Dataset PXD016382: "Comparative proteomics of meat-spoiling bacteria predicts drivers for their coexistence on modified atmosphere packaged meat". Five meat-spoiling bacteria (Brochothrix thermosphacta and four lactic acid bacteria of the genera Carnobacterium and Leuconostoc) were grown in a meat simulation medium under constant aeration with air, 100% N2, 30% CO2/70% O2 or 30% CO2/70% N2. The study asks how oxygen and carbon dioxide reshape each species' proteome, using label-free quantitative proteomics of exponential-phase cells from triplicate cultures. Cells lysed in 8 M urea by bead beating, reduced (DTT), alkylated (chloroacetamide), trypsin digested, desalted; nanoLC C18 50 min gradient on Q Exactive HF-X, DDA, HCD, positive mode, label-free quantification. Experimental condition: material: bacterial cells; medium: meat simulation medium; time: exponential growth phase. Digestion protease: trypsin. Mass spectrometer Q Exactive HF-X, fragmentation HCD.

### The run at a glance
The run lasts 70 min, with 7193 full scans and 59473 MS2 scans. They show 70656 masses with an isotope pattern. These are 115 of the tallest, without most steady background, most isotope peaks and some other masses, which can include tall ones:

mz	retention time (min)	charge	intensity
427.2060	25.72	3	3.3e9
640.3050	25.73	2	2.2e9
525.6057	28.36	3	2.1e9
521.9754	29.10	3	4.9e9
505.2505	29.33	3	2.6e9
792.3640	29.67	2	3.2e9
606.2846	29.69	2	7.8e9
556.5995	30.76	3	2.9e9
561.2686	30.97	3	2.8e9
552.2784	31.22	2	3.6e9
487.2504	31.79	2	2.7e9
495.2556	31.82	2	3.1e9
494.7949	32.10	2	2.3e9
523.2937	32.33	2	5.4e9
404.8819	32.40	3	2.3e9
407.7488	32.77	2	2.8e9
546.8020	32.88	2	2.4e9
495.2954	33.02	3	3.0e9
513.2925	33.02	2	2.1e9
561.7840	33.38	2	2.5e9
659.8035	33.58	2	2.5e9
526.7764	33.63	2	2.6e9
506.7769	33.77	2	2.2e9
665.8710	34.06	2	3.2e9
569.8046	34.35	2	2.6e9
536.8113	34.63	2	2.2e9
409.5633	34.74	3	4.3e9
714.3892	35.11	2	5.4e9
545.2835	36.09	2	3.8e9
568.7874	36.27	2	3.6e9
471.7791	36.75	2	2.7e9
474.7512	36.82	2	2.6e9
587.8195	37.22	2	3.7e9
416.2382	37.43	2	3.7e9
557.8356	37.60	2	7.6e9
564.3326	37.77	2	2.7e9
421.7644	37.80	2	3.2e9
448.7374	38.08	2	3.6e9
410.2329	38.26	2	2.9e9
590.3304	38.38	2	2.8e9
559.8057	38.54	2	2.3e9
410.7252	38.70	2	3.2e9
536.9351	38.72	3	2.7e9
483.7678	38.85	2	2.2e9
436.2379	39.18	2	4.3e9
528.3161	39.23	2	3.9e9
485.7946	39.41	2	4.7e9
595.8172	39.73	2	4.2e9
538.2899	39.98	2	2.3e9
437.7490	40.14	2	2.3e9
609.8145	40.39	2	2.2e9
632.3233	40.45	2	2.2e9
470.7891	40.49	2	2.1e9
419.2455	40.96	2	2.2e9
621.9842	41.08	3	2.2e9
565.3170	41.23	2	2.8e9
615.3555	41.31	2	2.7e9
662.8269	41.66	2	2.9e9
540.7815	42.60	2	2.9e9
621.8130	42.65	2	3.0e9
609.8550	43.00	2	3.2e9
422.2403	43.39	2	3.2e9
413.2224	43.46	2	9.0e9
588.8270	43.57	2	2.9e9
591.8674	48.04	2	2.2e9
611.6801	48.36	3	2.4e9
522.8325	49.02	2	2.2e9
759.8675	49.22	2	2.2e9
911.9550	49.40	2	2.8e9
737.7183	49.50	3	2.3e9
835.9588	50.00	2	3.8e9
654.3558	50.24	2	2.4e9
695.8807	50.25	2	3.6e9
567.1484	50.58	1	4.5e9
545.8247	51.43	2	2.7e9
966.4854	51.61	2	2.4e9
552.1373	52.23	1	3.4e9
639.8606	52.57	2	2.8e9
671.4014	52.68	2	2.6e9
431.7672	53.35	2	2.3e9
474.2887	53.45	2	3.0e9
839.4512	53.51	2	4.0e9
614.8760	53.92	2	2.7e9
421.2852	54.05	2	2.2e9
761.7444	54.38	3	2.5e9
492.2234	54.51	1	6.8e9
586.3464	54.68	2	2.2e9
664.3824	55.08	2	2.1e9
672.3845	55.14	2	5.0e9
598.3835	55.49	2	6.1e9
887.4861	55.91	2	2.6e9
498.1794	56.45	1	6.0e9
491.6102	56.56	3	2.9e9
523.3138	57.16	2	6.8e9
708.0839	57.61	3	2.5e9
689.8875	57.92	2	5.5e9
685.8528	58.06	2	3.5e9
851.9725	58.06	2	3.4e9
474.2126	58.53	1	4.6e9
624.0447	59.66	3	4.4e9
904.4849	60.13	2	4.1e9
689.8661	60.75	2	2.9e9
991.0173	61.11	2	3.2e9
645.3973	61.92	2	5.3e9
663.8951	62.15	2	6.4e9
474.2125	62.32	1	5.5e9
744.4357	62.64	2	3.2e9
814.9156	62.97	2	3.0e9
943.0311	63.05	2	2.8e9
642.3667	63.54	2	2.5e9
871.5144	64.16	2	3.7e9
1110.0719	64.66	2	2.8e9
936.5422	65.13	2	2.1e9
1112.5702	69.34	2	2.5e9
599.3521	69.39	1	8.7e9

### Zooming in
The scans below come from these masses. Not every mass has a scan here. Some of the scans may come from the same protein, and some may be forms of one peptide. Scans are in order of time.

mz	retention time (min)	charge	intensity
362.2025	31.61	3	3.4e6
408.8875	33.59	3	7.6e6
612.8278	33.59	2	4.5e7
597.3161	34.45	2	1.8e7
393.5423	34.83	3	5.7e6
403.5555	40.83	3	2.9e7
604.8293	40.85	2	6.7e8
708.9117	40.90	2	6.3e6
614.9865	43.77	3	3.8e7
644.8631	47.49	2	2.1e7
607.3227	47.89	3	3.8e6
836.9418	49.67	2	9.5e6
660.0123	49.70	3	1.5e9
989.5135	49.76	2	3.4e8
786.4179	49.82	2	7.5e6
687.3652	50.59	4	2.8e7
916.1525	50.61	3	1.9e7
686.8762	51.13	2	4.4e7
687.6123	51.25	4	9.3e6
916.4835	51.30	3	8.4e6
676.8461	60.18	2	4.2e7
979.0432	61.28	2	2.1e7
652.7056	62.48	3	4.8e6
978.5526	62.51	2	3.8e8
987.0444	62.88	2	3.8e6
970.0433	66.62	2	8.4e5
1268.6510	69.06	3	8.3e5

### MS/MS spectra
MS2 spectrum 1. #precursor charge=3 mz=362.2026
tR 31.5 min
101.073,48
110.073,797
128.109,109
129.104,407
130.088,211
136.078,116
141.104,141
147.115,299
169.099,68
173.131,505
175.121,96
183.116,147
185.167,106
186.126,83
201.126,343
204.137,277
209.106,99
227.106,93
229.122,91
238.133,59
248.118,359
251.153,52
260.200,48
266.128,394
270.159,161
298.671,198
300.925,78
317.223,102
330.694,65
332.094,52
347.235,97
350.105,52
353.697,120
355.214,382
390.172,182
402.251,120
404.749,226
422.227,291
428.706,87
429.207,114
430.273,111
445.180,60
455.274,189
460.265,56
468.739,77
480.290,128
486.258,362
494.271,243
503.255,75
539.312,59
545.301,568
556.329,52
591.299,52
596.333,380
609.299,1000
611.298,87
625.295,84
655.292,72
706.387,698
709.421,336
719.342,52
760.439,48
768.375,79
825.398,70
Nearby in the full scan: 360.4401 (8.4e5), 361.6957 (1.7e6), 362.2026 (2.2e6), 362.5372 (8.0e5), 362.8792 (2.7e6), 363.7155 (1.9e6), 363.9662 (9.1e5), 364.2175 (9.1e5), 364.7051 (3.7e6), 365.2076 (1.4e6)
Best candidate: LGAHPEYLGK (0.99)
From: Ornithine carbamoyltransferase (argF, A0AAW8R9Z6)
Assignments:
110.073	immonium H
129.104	y1-18
130.088	y1-17
136.078	immonium Y
147.115	y1
186.126	y2-18
204.137	y2
266.128	int(GAH)
317.223	y3
353.697	y6^2+
390.172	int(PEY)
422.227	y7^2+
480.290	y4
486.258	y9^2+
503.255	int(PEYL)
706.387	y6
768.375	b7

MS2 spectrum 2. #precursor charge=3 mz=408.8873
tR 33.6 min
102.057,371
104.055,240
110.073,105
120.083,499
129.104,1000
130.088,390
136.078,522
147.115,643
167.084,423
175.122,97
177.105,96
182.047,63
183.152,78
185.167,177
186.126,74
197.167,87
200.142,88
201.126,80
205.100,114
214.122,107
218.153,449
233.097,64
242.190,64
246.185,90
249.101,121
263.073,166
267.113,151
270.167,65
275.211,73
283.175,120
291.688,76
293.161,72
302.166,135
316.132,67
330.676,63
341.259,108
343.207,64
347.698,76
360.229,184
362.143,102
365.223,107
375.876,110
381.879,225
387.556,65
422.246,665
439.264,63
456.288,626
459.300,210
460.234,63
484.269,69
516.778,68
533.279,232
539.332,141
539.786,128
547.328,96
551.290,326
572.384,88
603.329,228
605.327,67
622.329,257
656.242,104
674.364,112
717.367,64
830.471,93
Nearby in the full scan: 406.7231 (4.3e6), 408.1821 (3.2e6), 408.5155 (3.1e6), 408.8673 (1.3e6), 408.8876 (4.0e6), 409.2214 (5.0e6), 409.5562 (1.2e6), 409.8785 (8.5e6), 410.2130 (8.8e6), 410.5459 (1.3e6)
Best candidate: KIVDM[Oxidation]AEGFAK (0.99)
From: Ornithine carbamoyltransferase (argF, A0AAW8R9Z6)
Assignments:
102.057	immonium E
104.055	immonium M
120.083	immonium F
129.104	y1-18
130.088	y1-17
147.115	y1
177.105	int(GF-28)
200.142	y2-18
201.126	y2-17
205.100	int(GF)
218.153	y2
242.190	b2
263.073	int(DM[Oxidation])
293.161	b5-18^2+
302.166	b5^2+
341.259	b3
362.143	int(VDM[Oxidation])
365.223	y3
387.556	precursor-64^3+
422.246	y4
439.264	b4-17
456.288	b4
533.279	y5-18
551.290	y5
603.329	b5
622.329	y6
674.364	b6

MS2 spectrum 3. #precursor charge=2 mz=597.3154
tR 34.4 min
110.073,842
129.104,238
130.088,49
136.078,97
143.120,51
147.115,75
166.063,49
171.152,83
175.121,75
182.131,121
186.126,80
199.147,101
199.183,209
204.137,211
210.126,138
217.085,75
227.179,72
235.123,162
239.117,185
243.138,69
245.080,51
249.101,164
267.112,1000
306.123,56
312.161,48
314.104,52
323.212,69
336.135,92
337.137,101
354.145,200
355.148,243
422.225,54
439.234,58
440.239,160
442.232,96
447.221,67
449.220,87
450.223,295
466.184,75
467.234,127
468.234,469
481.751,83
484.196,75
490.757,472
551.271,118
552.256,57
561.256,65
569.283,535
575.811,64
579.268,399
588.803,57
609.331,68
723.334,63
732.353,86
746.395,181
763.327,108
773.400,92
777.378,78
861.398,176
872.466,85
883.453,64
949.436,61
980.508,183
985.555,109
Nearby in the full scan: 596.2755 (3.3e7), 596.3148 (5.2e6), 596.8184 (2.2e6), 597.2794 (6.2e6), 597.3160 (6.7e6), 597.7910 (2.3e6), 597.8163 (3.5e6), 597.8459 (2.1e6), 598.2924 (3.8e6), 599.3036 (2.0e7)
Best candidate: [Carbamyl]-GIPHHYLEGK (0.60)
From: Ornithine carbamoyltransferase (argF, A0AAW8R9Z6), if the peptide is right
Assignments:
110.073	immonium H
129.104	y1-18
130.088	y1-17
136.078	immonium Y
147.115	y1
186.126	a2
204.137	y2
422.225	b7-18^2+
442.232	y7^2+
481.751	y8-18^2+
490.757	y8^2+
588.803	precursor-17^2+
609.331	y5
746.395	y6
777.378	int(PHHYLE)
883.453	y7
980.508	y8

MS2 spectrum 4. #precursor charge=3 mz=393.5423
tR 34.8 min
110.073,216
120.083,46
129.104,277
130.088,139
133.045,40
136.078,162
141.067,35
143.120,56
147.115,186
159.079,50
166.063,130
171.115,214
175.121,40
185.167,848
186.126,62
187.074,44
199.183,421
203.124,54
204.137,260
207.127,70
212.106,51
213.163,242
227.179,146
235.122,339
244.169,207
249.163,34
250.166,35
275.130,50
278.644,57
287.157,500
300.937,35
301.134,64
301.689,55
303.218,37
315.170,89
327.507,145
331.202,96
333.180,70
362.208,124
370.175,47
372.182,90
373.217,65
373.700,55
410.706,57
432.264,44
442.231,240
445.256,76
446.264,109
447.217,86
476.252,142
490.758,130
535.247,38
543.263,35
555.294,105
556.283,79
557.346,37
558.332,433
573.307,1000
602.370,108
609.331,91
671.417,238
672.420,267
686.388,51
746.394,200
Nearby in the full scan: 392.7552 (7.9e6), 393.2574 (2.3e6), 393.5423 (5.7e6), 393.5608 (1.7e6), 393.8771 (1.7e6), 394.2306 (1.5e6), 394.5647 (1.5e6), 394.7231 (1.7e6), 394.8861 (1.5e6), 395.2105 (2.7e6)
Best candidate: [Formyl]-GIPHHYLEGK (0.70)
From: Ornithine carbamoyltransferase (argF, A0AAW8R9Z6), if the peptide is right
Assignments:
110.073	immonium H
129.104	y1-18
130.088	y1-17
136.078	immonium Y
147.115	y1
171.115	a2
186.126	y2-18
204.137	y2
315.170	y3-18
327.507	y8^3+
333.180	y3
372.182	int(PHH)
373.700	y6^2+
442.231	y7^2+
446.264	y4
490.758	y8^2+
535.247	int(PHHY)
543.263	int(HYLE)
609.331	y5
746.394	y6

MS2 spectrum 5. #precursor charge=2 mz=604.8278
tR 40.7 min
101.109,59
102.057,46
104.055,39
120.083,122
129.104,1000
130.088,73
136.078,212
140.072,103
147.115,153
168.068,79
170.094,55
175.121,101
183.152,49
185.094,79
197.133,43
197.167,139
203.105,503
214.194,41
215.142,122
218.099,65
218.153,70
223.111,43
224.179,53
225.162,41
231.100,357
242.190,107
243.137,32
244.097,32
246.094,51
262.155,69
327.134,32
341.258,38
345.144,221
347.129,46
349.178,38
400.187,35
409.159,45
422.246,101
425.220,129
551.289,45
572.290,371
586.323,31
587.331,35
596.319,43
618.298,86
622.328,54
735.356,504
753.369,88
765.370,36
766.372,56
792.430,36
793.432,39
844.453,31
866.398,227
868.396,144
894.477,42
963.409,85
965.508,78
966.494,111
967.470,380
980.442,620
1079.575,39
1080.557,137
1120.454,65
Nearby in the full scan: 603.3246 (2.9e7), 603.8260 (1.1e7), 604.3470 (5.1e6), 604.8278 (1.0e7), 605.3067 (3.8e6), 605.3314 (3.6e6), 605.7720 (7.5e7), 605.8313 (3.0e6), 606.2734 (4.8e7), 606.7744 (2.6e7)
Relative to scan 2, this peptide measures about 16.00 Da lighter. Recurring here: scan 2's b2, b3, y1, y2, y4, y5 and y6. Shifted by that mass: scan 2's b5 to 587.331.
Best candidate: KIVDMAEGFAK (0.99)
From: Ornithine carbamoyltransferase (argF, A0AAW8R9Z6)
Assignments:
101.109	a1
102.057	immonium E
104.055	immonium M
120.083	immonium F
129.104	y1-18
130.088	y1-17
147.115	y1
214.194	a2
218.153	y2
224.179	b2-18
225.162	b2-17
242.190	b2
341.258	b3
422.246	y4
551.289	y5
587.331	b5
596.319	precursor-17^2+
622.328	y6
735.356	y7-18
753.369	y7
868.396	y8
967.470	y9
1080.557	y10

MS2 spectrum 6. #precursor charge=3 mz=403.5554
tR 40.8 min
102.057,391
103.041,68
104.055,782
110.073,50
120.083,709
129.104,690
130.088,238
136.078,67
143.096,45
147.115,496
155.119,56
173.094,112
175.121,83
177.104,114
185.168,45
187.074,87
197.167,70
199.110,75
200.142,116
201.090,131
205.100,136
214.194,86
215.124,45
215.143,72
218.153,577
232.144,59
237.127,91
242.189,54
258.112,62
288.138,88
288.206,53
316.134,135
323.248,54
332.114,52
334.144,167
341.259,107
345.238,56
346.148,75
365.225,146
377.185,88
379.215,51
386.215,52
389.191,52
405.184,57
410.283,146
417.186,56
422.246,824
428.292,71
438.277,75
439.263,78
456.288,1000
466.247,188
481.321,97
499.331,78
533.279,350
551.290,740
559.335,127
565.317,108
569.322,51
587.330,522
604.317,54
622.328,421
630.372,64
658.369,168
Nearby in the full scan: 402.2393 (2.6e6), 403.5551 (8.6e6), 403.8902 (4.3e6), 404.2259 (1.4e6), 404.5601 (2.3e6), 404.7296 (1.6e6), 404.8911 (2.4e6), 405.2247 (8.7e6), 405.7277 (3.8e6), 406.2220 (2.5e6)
The same neutral mass as scan 5, in a different charge state and at about the same time. The peaks in common include that scan's b2, b3, b5, y1, y2, y4, y5 and y6.
Best candidate: KIVDMAEGFAK (0.99)
From: Ornithine carbamoyltransferase (argF, A0AAW8R9Z6)
Assignments:
102.057	immonium E
104.055	immonium M
120.083	immonium F
129.104	y1-18
130.088	y1-17
147.115	y1
173.094	int(AE-28)
177.104	int(GF-28)
187.074	int(EG)
200.142	y2-18
201.090	int(AE)
205.100	int(GF)
214.194	a2
218.153	y2
242.189	b2
258.112	int(AEG)
316.134	int(EGF-18)
323.248	b3-18
334.144	int(EGF)
341.259	b3
346.148	int(VDM)
365.225	y3
377.185	y7^2+
405.184	int(AEGF)
417.186	int(VDMA)
422.246	y4
428.292	a4
438.277	b4-18
439.263	b4-17
456.288	b4
533.279	y5-18
551.290	y5
559.335	a5
569.322	b5-18
587.330	b5
604.317	y6-18
622.328	y6
630.372	a6
658.369	b6

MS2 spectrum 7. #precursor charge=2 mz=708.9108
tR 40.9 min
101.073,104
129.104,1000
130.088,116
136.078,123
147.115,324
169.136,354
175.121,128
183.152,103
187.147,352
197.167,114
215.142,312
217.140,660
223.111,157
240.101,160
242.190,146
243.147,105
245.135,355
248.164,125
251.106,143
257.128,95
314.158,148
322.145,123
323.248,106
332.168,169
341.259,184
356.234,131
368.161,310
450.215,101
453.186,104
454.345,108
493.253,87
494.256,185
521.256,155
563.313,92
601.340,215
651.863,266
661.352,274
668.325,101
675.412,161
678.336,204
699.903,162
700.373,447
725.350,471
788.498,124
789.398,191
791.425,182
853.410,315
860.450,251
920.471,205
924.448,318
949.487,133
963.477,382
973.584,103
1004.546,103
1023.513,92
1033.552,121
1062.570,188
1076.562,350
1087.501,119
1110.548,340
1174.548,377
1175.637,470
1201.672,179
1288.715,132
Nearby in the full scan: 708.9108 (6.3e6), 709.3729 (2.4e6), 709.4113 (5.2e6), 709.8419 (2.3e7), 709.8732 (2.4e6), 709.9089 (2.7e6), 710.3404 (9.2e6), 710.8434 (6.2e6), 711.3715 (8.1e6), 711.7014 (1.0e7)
Best candidate: KLVISDDVAETVK (0.90)
From: Ornithine carbamoyltransferase (argF, A0AAW8R9Z6)
Assignments:
129.104	y1-18
130.088	y1-17
147.115	y1
242.190	b2
323.248	b3-18
341.259	b3
454.345	b4
699.903	precursor-18^2+
963.477	y9
1076.562	y10
1175.637	y11
1288.715	y12

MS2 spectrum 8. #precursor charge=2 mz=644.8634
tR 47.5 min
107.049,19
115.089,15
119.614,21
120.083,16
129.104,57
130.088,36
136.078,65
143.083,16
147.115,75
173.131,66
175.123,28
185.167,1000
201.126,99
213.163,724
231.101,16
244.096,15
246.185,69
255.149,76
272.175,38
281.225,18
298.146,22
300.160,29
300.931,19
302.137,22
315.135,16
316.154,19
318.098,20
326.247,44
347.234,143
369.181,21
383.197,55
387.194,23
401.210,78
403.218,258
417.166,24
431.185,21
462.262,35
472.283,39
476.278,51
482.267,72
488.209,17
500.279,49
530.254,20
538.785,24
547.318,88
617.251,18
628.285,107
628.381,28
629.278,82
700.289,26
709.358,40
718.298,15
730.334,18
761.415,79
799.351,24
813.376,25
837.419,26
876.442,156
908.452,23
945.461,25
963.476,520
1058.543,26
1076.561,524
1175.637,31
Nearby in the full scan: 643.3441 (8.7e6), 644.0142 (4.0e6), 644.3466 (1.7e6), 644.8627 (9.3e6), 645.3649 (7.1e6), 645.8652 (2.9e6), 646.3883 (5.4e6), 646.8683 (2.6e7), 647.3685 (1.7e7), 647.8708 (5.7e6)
Compared with scan 7, the neutral mass is about 128.09 Da lighter. The peaks in common include that scan's y1, y9, y10 and y11. Shifted by that mass: scan 7's b3 to 213.163 (b2 here), b4 to 326.247 (b3 here).
Best candidate: LVISDDVAETVK (0.99)
From: Ornithine carbamoyltransferase (argF, A0AAW8R9Z6)
Assignments:
129.104	y1-18
130.088	y1-17
147.115	y1
173.131	int(IS-28)
185.167	a2
201.126	int(IS)
213.163	b2
231.101	int(ET)
246.185	y2
298.146	int(ISD-18)
300.160	int(VAE)
302.137	int(AET)
316.154	int(ISD)
318.098	int(SDD)
326.247	b3
347.234	y3
401.210	int(VAET)
417.166	int(SDDV)
431.185	int(ISDD)
476.278	y4
538.785	y10^2+
547.318	y5
628.381	y6-18
761.415	y7
876.442	y8
945.461	y9-18
963.476	y9
1058.543	y10-18
1076.561	y10
1175.637	y11

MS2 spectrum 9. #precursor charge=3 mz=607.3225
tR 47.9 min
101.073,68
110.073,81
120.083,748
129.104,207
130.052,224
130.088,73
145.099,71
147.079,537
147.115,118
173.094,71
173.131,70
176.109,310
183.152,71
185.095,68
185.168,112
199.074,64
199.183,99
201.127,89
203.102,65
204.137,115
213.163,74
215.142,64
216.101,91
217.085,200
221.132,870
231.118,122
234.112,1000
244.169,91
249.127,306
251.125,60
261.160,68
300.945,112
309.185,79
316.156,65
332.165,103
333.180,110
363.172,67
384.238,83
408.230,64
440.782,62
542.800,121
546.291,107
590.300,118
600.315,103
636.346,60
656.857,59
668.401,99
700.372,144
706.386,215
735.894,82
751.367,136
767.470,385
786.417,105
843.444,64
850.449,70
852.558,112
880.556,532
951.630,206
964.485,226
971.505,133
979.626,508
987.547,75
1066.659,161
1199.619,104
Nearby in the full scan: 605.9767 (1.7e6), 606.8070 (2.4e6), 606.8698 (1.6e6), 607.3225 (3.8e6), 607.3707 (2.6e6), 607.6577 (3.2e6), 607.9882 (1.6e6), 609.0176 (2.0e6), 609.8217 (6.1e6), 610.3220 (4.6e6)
Relative to scan 1, this peptide measures about 735.36 Da heavier. Recurring here: scan 1's y1, y2 and y6.
Best candidate: FTTASIDLGAHPEYLGK (0.99)
From: Ornithine carbamoyltransferase (argF, A0AAW8R9Z6)
Assignments:
110.073	immonium H
120.083	immonium F
129.104	y1-18
130.088	y1-17
147.115	y1
204.137	y2
221.132	a2
231.118	b2-18
249.127	b2
316.156	int(SID)
332.165	b3-18
542.800	y10^2+
600.315	y11^2+
656.857	y12^2+
700.372	y13^2+
706.386	y6
735.894	y14^2+
786.417	y15^2+
843.444	y7
971.505	y9
1199.619	y11

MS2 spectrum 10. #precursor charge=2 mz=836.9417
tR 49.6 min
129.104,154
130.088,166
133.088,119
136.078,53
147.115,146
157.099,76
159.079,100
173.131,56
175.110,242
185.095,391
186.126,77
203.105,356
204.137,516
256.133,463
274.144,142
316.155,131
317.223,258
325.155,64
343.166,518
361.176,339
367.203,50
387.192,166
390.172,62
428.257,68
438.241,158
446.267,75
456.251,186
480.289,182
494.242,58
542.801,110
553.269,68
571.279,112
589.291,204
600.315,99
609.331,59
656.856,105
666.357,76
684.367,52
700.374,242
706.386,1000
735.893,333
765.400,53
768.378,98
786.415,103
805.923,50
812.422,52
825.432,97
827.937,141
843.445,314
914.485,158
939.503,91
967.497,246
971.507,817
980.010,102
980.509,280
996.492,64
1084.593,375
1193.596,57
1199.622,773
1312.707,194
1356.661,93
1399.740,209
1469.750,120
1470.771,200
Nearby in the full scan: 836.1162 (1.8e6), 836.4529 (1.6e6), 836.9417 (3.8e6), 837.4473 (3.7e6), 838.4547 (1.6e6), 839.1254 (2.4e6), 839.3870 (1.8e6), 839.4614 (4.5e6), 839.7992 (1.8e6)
Against scan 9, the neutral mass is about 147.08 Da lighter. Recurring here: scan 9's y9, y10^2+, y11, y11^2+, y12^2+, y13^2+, y14^2+ and y15^2+.
Best candidate: TTASIDLGAHPEYLGK (0.99)
From: Ornithine carbamoyltransferase (argF, A0AAW8R9Z6)
Assignments:
129.104	y1-18
130.088	y1-17
136.078	immonium Y
147.115	y1
159.079	int(AS)
175.110	a2
185.095	b2-18
186.126	y2-18
203.105	b2
204.137	y2
256.133	b3-18
274.144	b3
316.155	int(SID)
317.223	y3
343.166	b4-18
361.176	b4
387.192	int(ASID)
390.172	int(PEY)
456.251	b5-18
480.289	y4
542.801	y10^2+
571.279	b6-18
589.291	b6
600.315	y11^2+
609.331	y5
656.856	y12^2+
684.367	b7-18
700.374	y13^2+
706.386	y6
735.893	y14^2+
786.415	y15^2+
812.422	b9-18
825.432	y7-18
827.937	precursor-18^2+
843.445	y7
914.485	y8
939.503	a10
967.497	b10
971.507	y9
1084.593	y10
1193.596	b12
1199.622	y11
1312.707	y12
1356.661	b13
1399.740	y13
1469.750	b14
1470.771	y14

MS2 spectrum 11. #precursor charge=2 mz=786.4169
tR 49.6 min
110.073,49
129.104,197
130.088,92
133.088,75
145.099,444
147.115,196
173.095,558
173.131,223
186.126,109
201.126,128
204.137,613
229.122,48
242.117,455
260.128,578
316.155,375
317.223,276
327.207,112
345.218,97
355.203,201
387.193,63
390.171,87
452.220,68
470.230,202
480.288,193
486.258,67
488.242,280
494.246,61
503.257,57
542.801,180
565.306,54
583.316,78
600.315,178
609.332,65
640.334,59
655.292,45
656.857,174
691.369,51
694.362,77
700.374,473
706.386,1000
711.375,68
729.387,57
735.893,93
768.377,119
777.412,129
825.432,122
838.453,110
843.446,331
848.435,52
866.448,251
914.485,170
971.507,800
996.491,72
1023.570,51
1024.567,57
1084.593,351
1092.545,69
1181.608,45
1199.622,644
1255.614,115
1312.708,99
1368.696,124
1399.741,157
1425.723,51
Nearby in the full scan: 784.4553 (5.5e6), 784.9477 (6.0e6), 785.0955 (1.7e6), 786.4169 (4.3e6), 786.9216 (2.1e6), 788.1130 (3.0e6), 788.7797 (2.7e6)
Against scan 10, this peptide measures about 101.05 Da lighter. The peaks in common include that scan's y10^2+, y11, y11^2+, y12, y12^2+, y13, y13^2+ and y14^2+. Shifted by that mass: that scan's b3 to 173.095 (b2 here), b4 to 260.128 (b3 here), b6 to 488.242 (b5 here), b10 to 866.448 (b9 here), b12 to 1092.545 (b11 here).
Best candidate: TASIDLGAHPEYLGK (0.99)
From: Ornithine carbamoyltransferase (argF, A0AAW8R9Z6)
Assignments:
110.073	immonium H
129.104	y1-18
130.088	y1-17
145.099	a2
147.115	y1
173.095	b2
173.131	int(SI-28)
186.126	y2-18
201.126	int(SI)
204.137	y2
229.122	int(ID)
242.117	b3-18
260.128	b3
316.155	int(SID)
317.223	y3
355.203	b4-18
387.193	int(ASID)
390.171	int(PEY)
470.230	b5-18
480.288	y4
486.258	y9^2+
488.242	b5
503.257	int(PEYL)
542.801	y10^2+
583.316	b6-18
600.315	y11^2+
609.332	y5
640.334	b7-18
656.857	y12^2+
691.369	y13-18^2+
700.374	y13^2+
706.386	y6
711.375	b8-18
729.387	b8
735.893	y14^2+
777.412	precursor-18^2+
825.432	y7-18
838.453	a9
843.446	y7
848.435	b9-18
866.448	b9
914.485	y8
971.507	y9
1084.593	y10
1092.545	b11
1181.608	y11-18
1199.622	y11
1255.614	b12
1312.708	y12
1368.696	b13
1399.741	y13
1425.723	b14

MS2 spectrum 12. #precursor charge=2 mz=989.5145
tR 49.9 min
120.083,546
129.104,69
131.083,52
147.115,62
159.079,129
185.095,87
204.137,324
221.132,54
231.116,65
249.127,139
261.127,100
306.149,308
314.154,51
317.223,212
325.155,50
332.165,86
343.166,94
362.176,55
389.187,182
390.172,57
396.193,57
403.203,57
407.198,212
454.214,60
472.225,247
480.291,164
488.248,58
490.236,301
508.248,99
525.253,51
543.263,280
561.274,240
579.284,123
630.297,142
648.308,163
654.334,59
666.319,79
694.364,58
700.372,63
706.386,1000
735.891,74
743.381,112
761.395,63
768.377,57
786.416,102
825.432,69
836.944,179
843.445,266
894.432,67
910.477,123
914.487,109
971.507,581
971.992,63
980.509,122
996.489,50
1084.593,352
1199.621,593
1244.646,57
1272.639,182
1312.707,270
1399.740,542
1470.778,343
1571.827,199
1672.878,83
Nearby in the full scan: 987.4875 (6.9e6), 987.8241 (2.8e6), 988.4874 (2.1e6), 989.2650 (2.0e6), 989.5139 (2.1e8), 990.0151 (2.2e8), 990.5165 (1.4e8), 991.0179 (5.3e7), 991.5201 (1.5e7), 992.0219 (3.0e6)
Relative to scan 9, this peptide measures about 158.07 Da heavier. Recurring here: scan 9's y2, y6, y7, y9, y11, y13^2+, y14^2+ and y15^2+. Shifted by that mass: scan 9's b2 to 407.198 (b4 here).
Best candidate: SAFTTASIDLGAHPEYLGK (0.99)
From: Ornithine carbamoyltransferase (argF, A0AAW8R9Z6)
Assignments:
120.083	immonium F
129.104	y1-18
131.083	a2
147.115	y1
159.079	b2
204.137	y2
221.132	int(FT-28)
231.116	int(FT-18)
249.127	int(FT)
306.149	b3
317.223	y3
389.187	b4-18
390.172	int(PEY)
407.198	b4
480.291	y4
490.236	b5-18
508.248	b5
561.274	b6-18
579.284	b6
648.308	b7-18
666.319	b7
700.372	y13^2+
706.386	y6
735.891	y14^2+
761.395	b8-18
786.416	y15^2+
825.432	y7-18
836.944	y16^2+
843.445	y7
894.432	b9
910.477	y17^2+
914.487	y8
971.507	y9
980.509	precursor-18^2+
1084.593	y10
1199.621	y11
1244.646	a13
1272.639	b13
1312.707	y12
1399.740	y13
1470.778	y14
1571.827	y15
1672.878	y16

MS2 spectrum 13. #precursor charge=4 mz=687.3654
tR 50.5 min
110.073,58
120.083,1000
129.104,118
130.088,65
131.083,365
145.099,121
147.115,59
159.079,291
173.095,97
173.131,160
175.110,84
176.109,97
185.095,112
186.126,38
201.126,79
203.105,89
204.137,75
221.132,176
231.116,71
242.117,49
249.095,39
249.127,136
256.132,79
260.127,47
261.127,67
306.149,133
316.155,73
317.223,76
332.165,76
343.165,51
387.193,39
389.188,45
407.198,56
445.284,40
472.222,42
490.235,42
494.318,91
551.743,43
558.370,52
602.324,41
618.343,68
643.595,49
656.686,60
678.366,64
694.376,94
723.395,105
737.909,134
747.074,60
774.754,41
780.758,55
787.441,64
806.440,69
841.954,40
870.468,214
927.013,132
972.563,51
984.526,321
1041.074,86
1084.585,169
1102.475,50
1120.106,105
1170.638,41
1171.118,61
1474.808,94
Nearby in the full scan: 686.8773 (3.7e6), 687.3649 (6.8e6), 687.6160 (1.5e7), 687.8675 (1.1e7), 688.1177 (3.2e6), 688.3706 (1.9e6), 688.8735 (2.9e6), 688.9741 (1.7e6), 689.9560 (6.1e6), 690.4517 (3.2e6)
Compared with scan 12, the neutral mass is about 768.42 Da heavier. Recurring here: that scan's b2, b3, b4, y1, y2 and y3. Moved by the same mass, divided by the ion's charge: scan 12's y6 to 1474.808 (y13 here), y13^2+ to 1084.585 (y20^2+ here), y14^2+ to 1120.106 (y21^2+ here), y15^2+ to 1170.638 (y22^2+ here).
Best candidate: SAFTTASIDLGAHPEYLGKNDIQLGK (0.99)
From: Ornithine carbamoyltransferase (argF, A0AAW8R9Z6)
Assignments:
110.073	immonium H
120.083	immonium F
129.104	y1-18
130.088	y1-17
131.083	a2
145.099	int(TA-28)
147.115	y1
159.079	b2
173.095	int(TA)
173.131	int(SI-28)
175.110	int(TT-28)
185.095	int(TT-18)
186.126	y2-18
201.126	int(SI)
203.105	int(TT)
204.137	y2
221.132	int(FT-28)
231.116	int(FT-18)
242.117	int(TAS-18)
249.127	int(FT)
260.127	int(TAS)
306.149	b3
316.155	int(SID)
317.223	y3
343.165	int(NDI)
387.193	int(ASID)
389.188	b4-18
407.198	b4
445.284	y4
490.235	b5-18
558.370	y5
618.343	y17^3+
656.686	y18^3+
694.376	y19^3+
723.395	y20^3+
737.909	y13^2+
747.074	y21^3+
780.758	y22^3+
787.441	y7
806.440	y14^2+
841.954	y15^2+
870.468	y16^2+
927.013	y17^2+
972.563	y9
984.526	y18^2+
1041.074	y19^2+
1084.585	y20^2+
1120.106	y21^2+
1170.638	y22^2+
1474.808	y13

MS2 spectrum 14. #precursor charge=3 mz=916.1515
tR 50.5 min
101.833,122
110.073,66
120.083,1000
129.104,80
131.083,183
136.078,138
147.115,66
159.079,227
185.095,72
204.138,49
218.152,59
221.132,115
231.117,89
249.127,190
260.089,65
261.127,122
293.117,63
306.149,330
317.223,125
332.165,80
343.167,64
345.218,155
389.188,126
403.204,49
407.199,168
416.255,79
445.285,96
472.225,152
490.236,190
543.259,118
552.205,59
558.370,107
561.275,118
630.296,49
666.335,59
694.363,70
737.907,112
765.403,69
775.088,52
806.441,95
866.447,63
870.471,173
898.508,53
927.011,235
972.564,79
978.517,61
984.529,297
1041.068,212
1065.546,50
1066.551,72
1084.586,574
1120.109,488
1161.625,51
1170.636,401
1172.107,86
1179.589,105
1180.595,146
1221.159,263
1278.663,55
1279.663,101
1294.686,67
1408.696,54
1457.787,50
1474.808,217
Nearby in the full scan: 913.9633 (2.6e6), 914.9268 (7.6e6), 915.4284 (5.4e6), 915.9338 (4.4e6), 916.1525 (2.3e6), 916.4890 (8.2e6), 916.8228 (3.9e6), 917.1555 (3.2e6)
Same neutral mass as scan 13, in a different charge state and at about the same time. The peaks in common include that scan's y14^2+, y16^2+, y17^2+, y18^2+, y19^2+, y20^2+, y21^2+ and y22^2+.
Best candidate: SAFTTASIDLGAHPEYLGKNDIQLGK (0.99)
From: Ornithine carbamoyltransferase (argF, A0AAW8R9Z6)
Assignments:
110.073	immonium H
120.083	immonium F
129.104	y1-18
131.083	a2
136.078	immonium Y
147.115	y1
159.079	b2
204.138	y2
221.132	int(FT-28)
231.117	int(FT-18)
249.127	int(FT)
293.117	int(EY)
306.149	b3
317.223	y3
343.167	int(NDI)
389.188	b4-18
407.199	b4
445.285	y4
490.236	b5-18
558.370	y5
561.275	b6-18
737.907	y13^2+
806.441	y14^2+
870.471	y16^2+
898.508	y8-17
927.011	y17^2+
972.564	y9
984.529	y18^2+
1041.068	y19^2+
1084.586	y20^2+
1120.109	y21^2+
1161.625	y22-18^2+
1170.636	y22^2+
1221.159	y23^2+
1294.686	y24^2+
1457.787	y13-17
1474.808	y13

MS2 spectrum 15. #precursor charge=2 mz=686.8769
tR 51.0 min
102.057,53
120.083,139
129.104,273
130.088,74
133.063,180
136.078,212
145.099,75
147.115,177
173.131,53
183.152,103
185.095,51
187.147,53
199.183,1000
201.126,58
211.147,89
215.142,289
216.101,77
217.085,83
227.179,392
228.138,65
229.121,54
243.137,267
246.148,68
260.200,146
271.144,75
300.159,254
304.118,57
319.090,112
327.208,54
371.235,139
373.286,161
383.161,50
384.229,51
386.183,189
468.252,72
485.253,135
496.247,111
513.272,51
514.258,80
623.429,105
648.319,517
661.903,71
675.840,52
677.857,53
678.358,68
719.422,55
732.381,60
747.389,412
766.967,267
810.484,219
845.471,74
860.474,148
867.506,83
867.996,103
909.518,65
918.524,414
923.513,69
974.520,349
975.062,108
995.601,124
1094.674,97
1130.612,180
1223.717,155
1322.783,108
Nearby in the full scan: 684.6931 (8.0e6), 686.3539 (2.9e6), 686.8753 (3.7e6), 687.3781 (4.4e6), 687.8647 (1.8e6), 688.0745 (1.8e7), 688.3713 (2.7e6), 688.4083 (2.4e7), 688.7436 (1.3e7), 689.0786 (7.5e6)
Best candidate: LEGVNLVYVGD[Dehydrated]GR (0.85)
From: Ornithine carbamoyltransferase (argF, A0AAW8R9Z6)
Assignments:
102.057	immonium E
136.078	immonium Y
215.142	a2
243.137	b2
271.144	int(GVN)
300.159	b3
327.208	int(VNL)
384.229	int(GVNL)
386.183	y4
485.253	y5
496.247	b5-17
513.272	b5
648.319	y6
678.358	precursor-17^2+
747.389	y7
860.474	y8
974.520	y9
1130.612	y11

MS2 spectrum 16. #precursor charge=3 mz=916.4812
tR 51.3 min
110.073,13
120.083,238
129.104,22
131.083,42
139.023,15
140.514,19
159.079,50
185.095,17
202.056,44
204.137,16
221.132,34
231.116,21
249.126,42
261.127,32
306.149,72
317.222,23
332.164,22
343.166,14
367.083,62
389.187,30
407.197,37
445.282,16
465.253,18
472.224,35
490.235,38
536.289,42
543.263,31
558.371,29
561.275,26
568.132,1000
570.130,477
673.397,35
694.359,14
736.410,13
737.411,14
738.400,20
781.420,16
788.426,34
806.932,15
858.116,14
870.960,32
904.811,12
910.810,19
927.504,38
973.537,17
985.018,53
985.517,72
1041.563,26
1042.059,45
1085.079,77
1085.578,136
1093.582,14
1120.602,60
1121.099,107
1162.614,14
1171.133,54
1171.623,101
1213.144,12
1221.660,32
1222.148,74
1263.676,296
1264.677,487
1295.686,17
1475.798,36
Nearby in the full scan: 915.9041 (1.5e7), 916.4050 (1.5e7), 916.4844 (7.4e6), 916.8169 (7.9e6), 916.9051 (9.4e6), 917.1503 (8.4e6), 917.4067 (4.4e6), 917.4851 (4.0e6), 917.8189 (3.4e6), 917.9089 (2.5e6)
Against scan 14, the neutral mass is about 0.99 Da heavier. Recurring here: that scan's b2, b3, b4, y2, y3, y4 and y5. Moved by the same mass, divided by the ion's charge: scan 14's y9 to 973.537, y13 to 1475.798, y13^2+ to 738.400, y14^2+ to 806.932, y16^2+ to 870.960.
Best candidate: SAFTTASIDLGAHPEYLGKN[Deamidated]DIQLGK (0.99)
From: Ornithine carbamoyltransferase (argF, A0AAW8R9Z6)
Assignments:
110.073	immonium H
120.083	immonium F
129.104	y1-18
131.083	a2
159.079	b2
204.137	y2
306.149	b3
317.222	y3
389.187	b4-18
407.197	b4
445.282	y4
490.235	b5-18
558.371	y5
561.275	b6-18
673.397	y6
738.400	y13^2+
788.426	y7
806.932	y14^2+
870.960	y16^2+
910.810	precursor-17^3+
927.504	y17^2+
973.537	y9
985.018	y18^2+
985.517	y18^2+ M+1
1041.563	y19^2+
1042.059	y19^2+ M+1
1085.079	y20^2+
1085.578	y20^2+ M+1
1120.602	y21^2+
1121.099	y21^2+ M+1
1162.614	y22-17^2+
1213.144	y23-17^2+
1475.798	y13

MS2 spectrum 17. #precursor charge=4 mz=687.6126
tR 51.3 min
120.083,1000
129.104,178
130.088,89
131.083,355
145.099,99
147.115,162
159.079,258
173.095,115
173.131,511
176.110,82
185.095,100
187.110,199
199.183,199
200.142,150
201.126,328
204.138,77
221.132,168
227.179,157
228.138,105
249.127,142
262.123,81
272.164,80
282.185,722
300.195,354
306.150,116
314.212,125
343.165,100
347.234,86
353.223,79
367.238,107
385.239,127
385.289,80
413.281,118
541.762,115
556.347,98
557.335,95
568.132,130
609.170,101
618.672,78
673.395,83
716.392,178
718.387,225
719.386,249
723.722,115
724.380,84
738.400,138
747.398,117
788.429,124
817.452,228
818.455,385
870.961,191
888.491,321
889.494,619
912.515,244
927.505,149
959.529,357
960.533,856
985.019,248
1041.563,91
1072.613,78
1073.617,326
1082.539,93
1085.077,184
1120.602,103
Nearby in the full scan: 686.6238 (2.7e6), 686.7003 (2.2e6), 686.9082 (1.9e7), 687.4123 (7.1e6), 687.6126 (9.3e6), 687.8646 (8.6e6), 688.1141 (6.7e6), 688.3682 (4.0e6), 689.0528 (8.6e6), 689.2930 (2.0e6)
The same neutral mass as scan 16, in a different charge state and at about the same time. Recurring here: scan 16's y7, y13^2+, y16^2+, y17^2+, y18^2+, y19^2+, y20^2+ and y21^2+.
Best candidate: SAFTTASIDLGAHPEYLGKN[Deamidated]DIQLGK (0.95)
From: Ornithine carbamoyltransferase (argF, A0AAW8R9Z6)
Assignments:
120.083	immonium F
129.104	y1-18
130.088	y1-17
131.083	a2
147.115	y1
159.079	b2
187.110	y2-17
204.138	y2
272.164	int(ASI)
300.195	y3-17
306.150	b3
618.672	y17^3+
673.395	y6
723.722	y20^3+
738.400	y13^2+
747.398	y21^3+
788.429	y7
870.961	y16^2+
927.505	y17^2+
985.019	y18^2+
1041.563	y19^2+
1085.077	y20^2+
1120.602	y21^2+

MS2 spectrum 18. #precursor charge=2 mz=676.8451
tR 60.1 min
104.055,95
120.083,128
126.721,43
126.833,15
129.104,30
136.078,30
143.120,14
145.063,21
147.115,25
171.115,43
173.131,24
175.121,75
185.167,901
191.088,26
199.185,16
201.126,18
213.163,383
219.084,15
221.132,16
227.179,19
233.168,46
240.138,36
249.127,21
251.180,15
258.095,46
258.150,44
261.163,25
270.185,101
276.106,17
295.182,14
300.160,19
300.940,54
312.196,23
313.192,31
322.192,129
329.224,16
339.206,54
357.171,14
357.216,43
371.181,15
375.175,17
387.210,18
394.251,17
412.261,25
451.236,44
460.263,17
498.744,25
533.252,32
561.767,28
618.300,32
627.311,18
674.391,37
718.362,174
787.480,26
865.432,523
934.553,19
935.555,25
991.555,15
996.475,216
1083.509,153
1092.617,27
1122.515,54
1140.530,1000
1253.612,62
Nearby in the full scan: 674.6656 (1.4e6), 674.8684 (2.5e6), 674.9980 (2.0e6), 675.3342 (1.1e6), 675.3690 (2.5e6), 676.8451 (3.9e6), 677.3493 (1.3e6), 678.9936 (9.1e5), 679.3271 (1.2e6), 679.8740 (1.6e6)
Best candidate: VLGSMFD[Dehydrated]GIEFR (0.85)
From: Ornithine carbamoyltransferase (argF, A0AAW8R9Z6)
Assignments:
104.055	immonium M
120.083	immonium F
143.120	int(LG-28)
145.063	int(GS)
171.115	int(LG)
175.121	y1
185.167	a2
191.088	int(SM-28)
213.163	b2
219.084	int(SM)
240.138	int(LGS-18)
258.095	int(GSM-18)
258.150	int(LGS)
270.185	b3
276.106	int(GSM)
300.160	int(GIE)
322.192	y2
329.224	a4
339.206	b4-18
357.216	b4
451.236	y3
498.744	y8^2+
533.252	y9-18^2+
561.767	y10-18^2+
618.300	y11-18^2+
627.311	y11^2+
718.362	y6
865.432	y7
996.475	y8
1083.509	y9
1122.515	y10-18
1140.530	y10
1253.612	y11

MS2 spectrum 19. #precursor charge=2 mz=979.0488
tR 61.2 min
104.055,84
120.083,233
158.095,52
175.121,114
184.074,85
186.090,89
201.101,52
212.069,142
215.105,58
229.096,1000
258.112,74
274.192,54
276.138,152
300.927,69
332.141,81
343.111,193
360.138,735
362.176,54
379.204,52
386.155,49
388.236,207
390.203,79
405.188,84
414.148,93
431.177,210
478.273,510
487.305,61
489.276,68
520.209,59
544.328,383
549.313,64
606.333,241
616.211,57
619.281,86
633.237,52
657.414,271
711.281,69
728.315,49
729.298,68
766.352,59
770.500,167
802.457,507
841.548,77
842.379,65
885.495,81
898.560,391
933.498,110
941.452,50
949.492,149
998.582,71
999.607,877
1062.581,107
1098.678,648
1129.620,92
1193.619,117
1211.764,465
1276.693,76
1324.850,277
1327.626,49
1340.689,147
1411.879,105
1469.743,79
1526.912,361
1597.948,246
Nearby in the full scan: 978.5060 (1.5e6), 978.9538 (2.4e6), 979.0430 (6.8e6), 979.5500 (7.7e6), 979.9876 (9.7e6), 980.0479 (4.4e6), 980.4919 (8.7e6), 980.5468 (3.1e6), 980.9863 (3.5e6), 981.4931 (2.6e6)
Best candidate: NNMAN[Deamidated]SLLVTGAILGVNVR (0.99)
From: Ornithine carbamoyltransferase (argF, A0AAW8R9Z6)
Assignments:
104.055	immonium M
158.095	y1-17
175.121	y1
201.101	a2
212.069	b2-17
229.096	b2
274.192	y2
332.141	a3
343.111	b3-17
360.138	b3
388.236	y3
414.148	b4-17
431.177	b4
487.305	y4
544.328	y5
616.211	b6-17
633.237	b6
657.414	y6
728.315	b7-18
729.298	b7-17
770.500	y7
842.379	b8-17
898.560	y9
941.452	b9-17
999.607	y10
1098.678	y11
1211.764	y12
1324.850	y13
1411.879	y14
1526.912	y15
1597.948	y16

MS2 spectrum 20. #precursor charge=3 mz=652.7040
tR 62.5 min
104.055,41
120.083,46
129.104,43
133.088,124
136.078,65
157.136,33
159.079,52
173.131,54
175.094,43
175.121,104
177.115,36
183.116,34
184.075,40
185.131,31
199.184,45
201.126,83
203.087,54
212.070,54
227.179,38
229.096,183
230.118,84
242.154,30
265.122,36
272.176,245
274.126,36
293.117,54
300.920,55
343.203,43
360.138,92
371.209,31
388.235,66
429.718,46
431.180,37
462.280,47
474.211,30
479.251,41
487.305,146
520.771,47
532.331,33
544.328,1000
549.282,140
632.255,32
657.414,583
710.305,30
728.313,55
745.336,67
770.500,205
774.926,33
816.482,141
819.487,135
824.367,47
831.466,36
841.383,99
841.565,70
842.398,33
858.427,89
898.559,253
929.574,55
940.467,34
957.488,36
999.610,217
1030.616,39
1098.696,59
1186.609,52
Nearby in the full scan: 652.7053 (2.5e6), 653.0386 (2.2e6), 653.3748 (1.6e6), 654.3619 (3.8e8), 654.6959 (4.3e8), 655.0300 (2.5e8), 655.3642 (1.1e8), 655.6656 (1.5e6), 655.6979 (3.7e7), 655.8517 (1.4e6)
Relative to scan 19, the neutral mass is about 0.99 Da lighter. Recurring here: scan 19's y1, y3, y4, y5, y6, y7, y9 and y10. Shifted by that mass: that scan's b6 to 632.255.
Best candidate: NNMANSLLVTGAILGVNVR (0.99)
From: Ornithine carbamoyltransferase (argF, A0AAW8R9Z6)
Assignments:
104.055	immonium M
157.136	int(AI-28)
159.079	int(TG)
173.131	int(SL-28)
175.094	int(MA-28)
175.121	y1
183.116	int(SL-18)
185.131	int(AI)
199.184	int(LL-28)
201.126	int(SL)
203.087	int(MA)
212.070	b2-17
227.179	int(LL)
229.096	b2
230.118	int(TGA)
242.154	int(GAI)
343.203	int(TGAI)
360.138	b3
371.209	y3-17
388.235	y3
431.180	b4
487.305	y4
544.328	y5
632.255	b6
657.414	y6
728.313	b7-17
745.336	b7
770.500	y7
858.427	b8
898.559	y9
940.467	b9-17
957.488	b9
999.610	y10
1186.609	b12

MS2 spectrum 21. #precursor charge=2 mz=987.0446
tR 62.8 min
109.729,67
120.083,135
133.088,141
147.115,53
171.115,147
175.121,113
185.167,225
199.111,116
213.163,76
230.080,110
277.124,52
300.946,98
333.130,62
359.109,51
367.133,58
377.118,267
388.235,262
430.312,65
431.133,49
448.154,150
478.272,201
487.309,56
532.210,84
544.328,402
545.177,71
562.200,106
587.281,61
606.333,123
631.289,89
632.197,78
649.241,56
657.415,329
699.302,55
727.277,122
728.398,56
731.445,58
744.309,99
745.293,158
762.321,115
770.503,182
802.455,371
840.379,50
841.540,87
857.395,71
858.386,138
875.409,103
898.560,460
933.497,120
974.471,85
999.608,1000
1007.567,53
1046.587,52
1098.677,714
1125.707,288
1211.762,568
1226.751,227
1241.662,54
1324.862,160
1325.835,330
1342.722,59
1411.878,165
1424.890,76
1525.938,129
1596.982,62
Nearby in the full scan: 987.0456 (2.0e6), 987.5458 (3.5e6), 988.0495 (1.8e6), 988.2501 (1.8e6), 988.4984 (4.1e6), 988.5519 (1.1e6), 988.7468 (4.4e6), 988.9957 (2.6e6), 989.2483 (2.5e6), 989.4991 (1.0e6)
Against scan 19, the neutral mass is about 15.99 Da heavier. The peaks in common include scan 19's y6, y7, y9, y10, y11, y12, y13 and y14. Moved by the same mass: scan 19's b6 to 649.241.
Best candidate: NN[Deamidated]M[Oxidation]ANSLLVTGAILGVNVR (0.85); alternatively N[Deamidated]NM[Oxidation]ANSLLVTGAILGVNVR (0.15)
These differ only in where the modification sits.
From: Ornithine carbamoyltransferase (argF, A0AAW8R9Z6)
Assignments (top candidate):
171.115	int(LG)
175.121	y1
185.167	int(LV-28)
213.163	int(LV)
230.080	b2
333.130	int(M[Oxidation]AN)
359.109	b3-18
377.118	b3
388.235	y3
431.133	b4-17
448.154	b4
487.309	y4
544.328	y5
545.177	b5-17
562.200	b5
649.241	b6
657.415	y6
744.309	b7-18
745.293	b7-17
762.321	b7
770.503	y7
841.540	y8
857.395	b8-18
858.386	b8-17
875.409	b8
898.560	y9
974.471	b9
999.608	y10
1098.677	y11
1211.762	y12
1324.862	y13
1411.878	y14
1525.938	y15
1596.982	y16

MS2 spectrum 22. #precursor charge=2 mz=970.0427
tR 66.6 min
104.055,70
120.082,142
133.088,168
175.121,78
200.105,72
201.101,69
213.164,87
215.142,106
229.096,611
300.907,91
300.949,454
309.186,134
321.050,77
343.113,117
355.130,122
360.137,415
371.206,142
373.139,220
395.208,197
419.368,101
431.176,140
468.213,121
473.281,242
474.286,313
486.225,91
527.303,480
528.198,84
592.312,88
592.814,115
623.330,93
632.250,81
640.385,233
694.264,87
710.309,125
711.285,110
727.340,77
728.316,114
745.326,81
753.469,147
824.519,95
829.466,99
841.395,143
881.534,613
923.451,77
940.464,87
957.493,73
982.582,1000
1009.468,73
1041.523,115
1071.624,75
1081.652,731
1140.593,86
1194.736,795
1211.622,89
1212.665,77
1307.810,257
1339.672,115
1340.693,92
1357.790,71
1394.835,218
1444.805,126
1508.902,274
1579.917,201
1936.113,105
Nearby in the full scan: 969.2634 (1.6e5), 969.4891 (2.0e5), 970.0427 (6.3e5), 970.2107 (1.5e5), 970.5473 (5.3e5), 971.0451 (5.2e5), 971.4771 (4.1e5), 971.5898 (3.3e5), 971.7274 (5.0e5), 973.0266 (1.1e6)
Against scan 20, the neutral mass is about 17.02 Da lighter. The peaks in common include scan 20's b2, b3, b4, b6, b7, b9 and y1. Shifted by that mass: scan 20's y3 to 371.206, y5 to 527.303, y6 to 640.385, y7 to 753.469, y9 to 881.534.
Best candidate: NNMANSLLVTGAILGVN[Ammonia-loss]VR (0.70)
From: Ornithine carbamoyltransferase (argF, A0AAW8R9Z6), if the peptide is right
Assignments:
104.055	immonium M
175.121	y1
201.101	a2
213.164	int(LV)
229.096	b2
343.113	b3-17
360.137	b3
371.206	y3
431.176	b4
527.303	y5
528.198	b5-17
632.250	b6
640.385	y6
727.340	b7-18
728.316	b7-17
745.326	b7
753.469	y7
824.519	y8
841.395	b8-17
881.534	y9
940.464	b9-17
957.493	b9
982.582	y10
1041.523	b10-17
1081.652	y11
1194.736	y12
1307.810	y13
1394.835	y14
1508.902	y15
1579.917	y16

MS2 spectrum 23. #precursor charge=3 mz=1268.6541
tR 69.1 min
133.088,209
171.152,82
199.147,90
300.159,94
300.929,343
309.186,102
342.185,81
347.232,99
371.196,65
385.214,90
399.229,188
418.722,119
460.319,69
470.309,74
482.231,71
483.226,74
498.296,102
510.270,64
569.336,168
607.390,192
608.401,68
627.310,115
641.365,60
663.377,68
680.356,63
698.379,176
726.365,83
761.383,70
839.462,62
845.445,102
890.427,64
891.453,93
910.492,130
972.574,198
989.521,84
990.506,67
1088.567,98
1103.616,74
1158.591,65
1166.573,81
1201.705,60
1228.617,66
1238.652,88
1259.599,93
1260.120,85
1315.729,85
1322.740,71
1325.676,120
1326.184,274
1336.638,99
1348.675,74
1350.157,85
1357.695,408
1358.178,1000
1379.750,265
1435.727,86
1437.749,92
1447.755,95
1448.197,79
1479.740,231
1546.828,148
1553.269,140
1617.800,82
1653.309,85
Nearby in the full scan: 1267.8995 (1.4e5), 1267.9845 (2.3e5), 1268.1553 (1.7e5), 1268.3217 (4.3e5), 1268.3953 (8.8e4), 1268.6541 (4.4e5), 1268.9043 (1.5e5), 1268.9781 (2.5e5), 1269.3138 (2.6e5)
Best candidate: VVEGLAEFSGVPVWN[Deamidated]GLTDEWHPTQM[Oxidation]IADFLTVK isolated at M+1 (0.90)
From: Ornithine carbamoyltransferase (argF, A0AAW8R9Z6)
Assignments:
171.152	a2
199.147	b2
300.159	int(EGL)
347.232	y3
371.196	int(EGLA)
385.214	b4
399.229	int(VEGL)
460.319	y4
498.296	b5
569.336	b6
607.390	y5
698.379	b7
845.445	b8
989.521	b10
1088.567	b11
1260.120	y21^2+
1326.184	y23-64^2+
1358.178	y23^2+
1379.750	y12
1479.740	y26^2+
1553.269	y27^2+
1617.800	y28^2+
1653.309	y29^2+

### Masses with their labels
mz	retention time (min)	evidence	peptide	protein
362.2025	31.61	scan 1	LGAHPEYLGK	argF
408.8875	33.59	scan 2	KIVDM[Oxidation]AEGFAK	argF
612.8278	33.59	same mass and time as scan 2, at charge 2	KIVDM[Oxidation]AEGFAK	argF
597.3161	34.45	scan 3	[Carbamyl]-GIPHHYLEGK (uncertain)	argF, if the peptide is right
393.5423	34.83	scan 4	[Formyl]-GIPHHYLEGK (uncertain)	argF, if the peptide is right
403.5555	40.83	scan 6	KIVDMAEGFAK	argF
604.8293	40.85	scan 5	KIVDMAEGFAK	argF
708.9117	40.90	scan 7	KLVISDDVAETVK	argF
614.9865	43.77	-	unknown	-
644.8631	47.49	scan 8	LVISDDVAETVK	argF
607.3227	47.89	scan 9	FTTASIDLGAHPEYLGK	argF
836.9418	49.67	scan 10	TTASIDLGAHPEYLGK	argF
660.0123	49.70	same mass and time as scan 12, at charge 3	SAFTTASIDLGAHPEYLGK	argF
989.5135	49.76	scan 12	SAFTTASIDLGAHPEYLGK	argF
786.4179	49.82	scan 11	TASIDLGAHPEYLGK	argF
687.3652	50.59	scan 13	SAFTTASIDLGAHPEYLGKNDIQLGK	argF
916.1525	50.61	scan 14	SAFTTASIDLGAHPEYLGKNDIQLGK	argF
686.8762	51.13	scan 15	LEGVNLVYVGD[Dehydrated]GR	argF
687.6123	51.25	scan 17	SAFTTASIDLGAHPEYLGKN[Deamidated]DIQLGK	argF
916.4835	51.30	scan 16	SAFTTASIDLGAHPEYLGKN[Deamidated]DIQLGK	argF
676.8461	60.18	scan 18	VLGSMFD[Dehydrated]GIEFR	argF
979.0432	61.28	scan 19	NNMAN[Deamidated]SLLVTGAILGVNVR	argF
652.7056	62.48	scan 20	NNMANSLLVTGAILGVNVR	argF
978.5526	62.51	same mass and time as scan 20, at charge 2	NNMANSLLVTGAILGVNVR	argF
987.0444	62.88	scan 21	NN[Deamidated]M[Oxidation]ANSLLVTGAILGVNVR (site uncertain)	argF
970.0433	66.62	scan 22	NNMANSLLVTGAILGVN[Ammonia-loss]VR (uncertain)	argF, if the peptide is right
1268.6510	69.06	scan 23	VVEGLAEFSGVPVWN[Deamidated]GLTDEWHPTQM[Oxidation]IADFLTVK isolated at M+1	argF

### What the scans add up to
- Scans 1, 2, 5, 6, 7, 8, 9, 10, 11, 12, 13, 14, 15, 16, 17, 18, 19, 20, 21 and 23: 13 peptides of Ornithine carbamoyltransferase (argF, A0AAW8R9Z6). These scans cover residues 63-88, 98-109, 115-148, 154-185, 197-207 and 212-224 of its 338 residues. Scans 3, 4 and 22 may belong here too.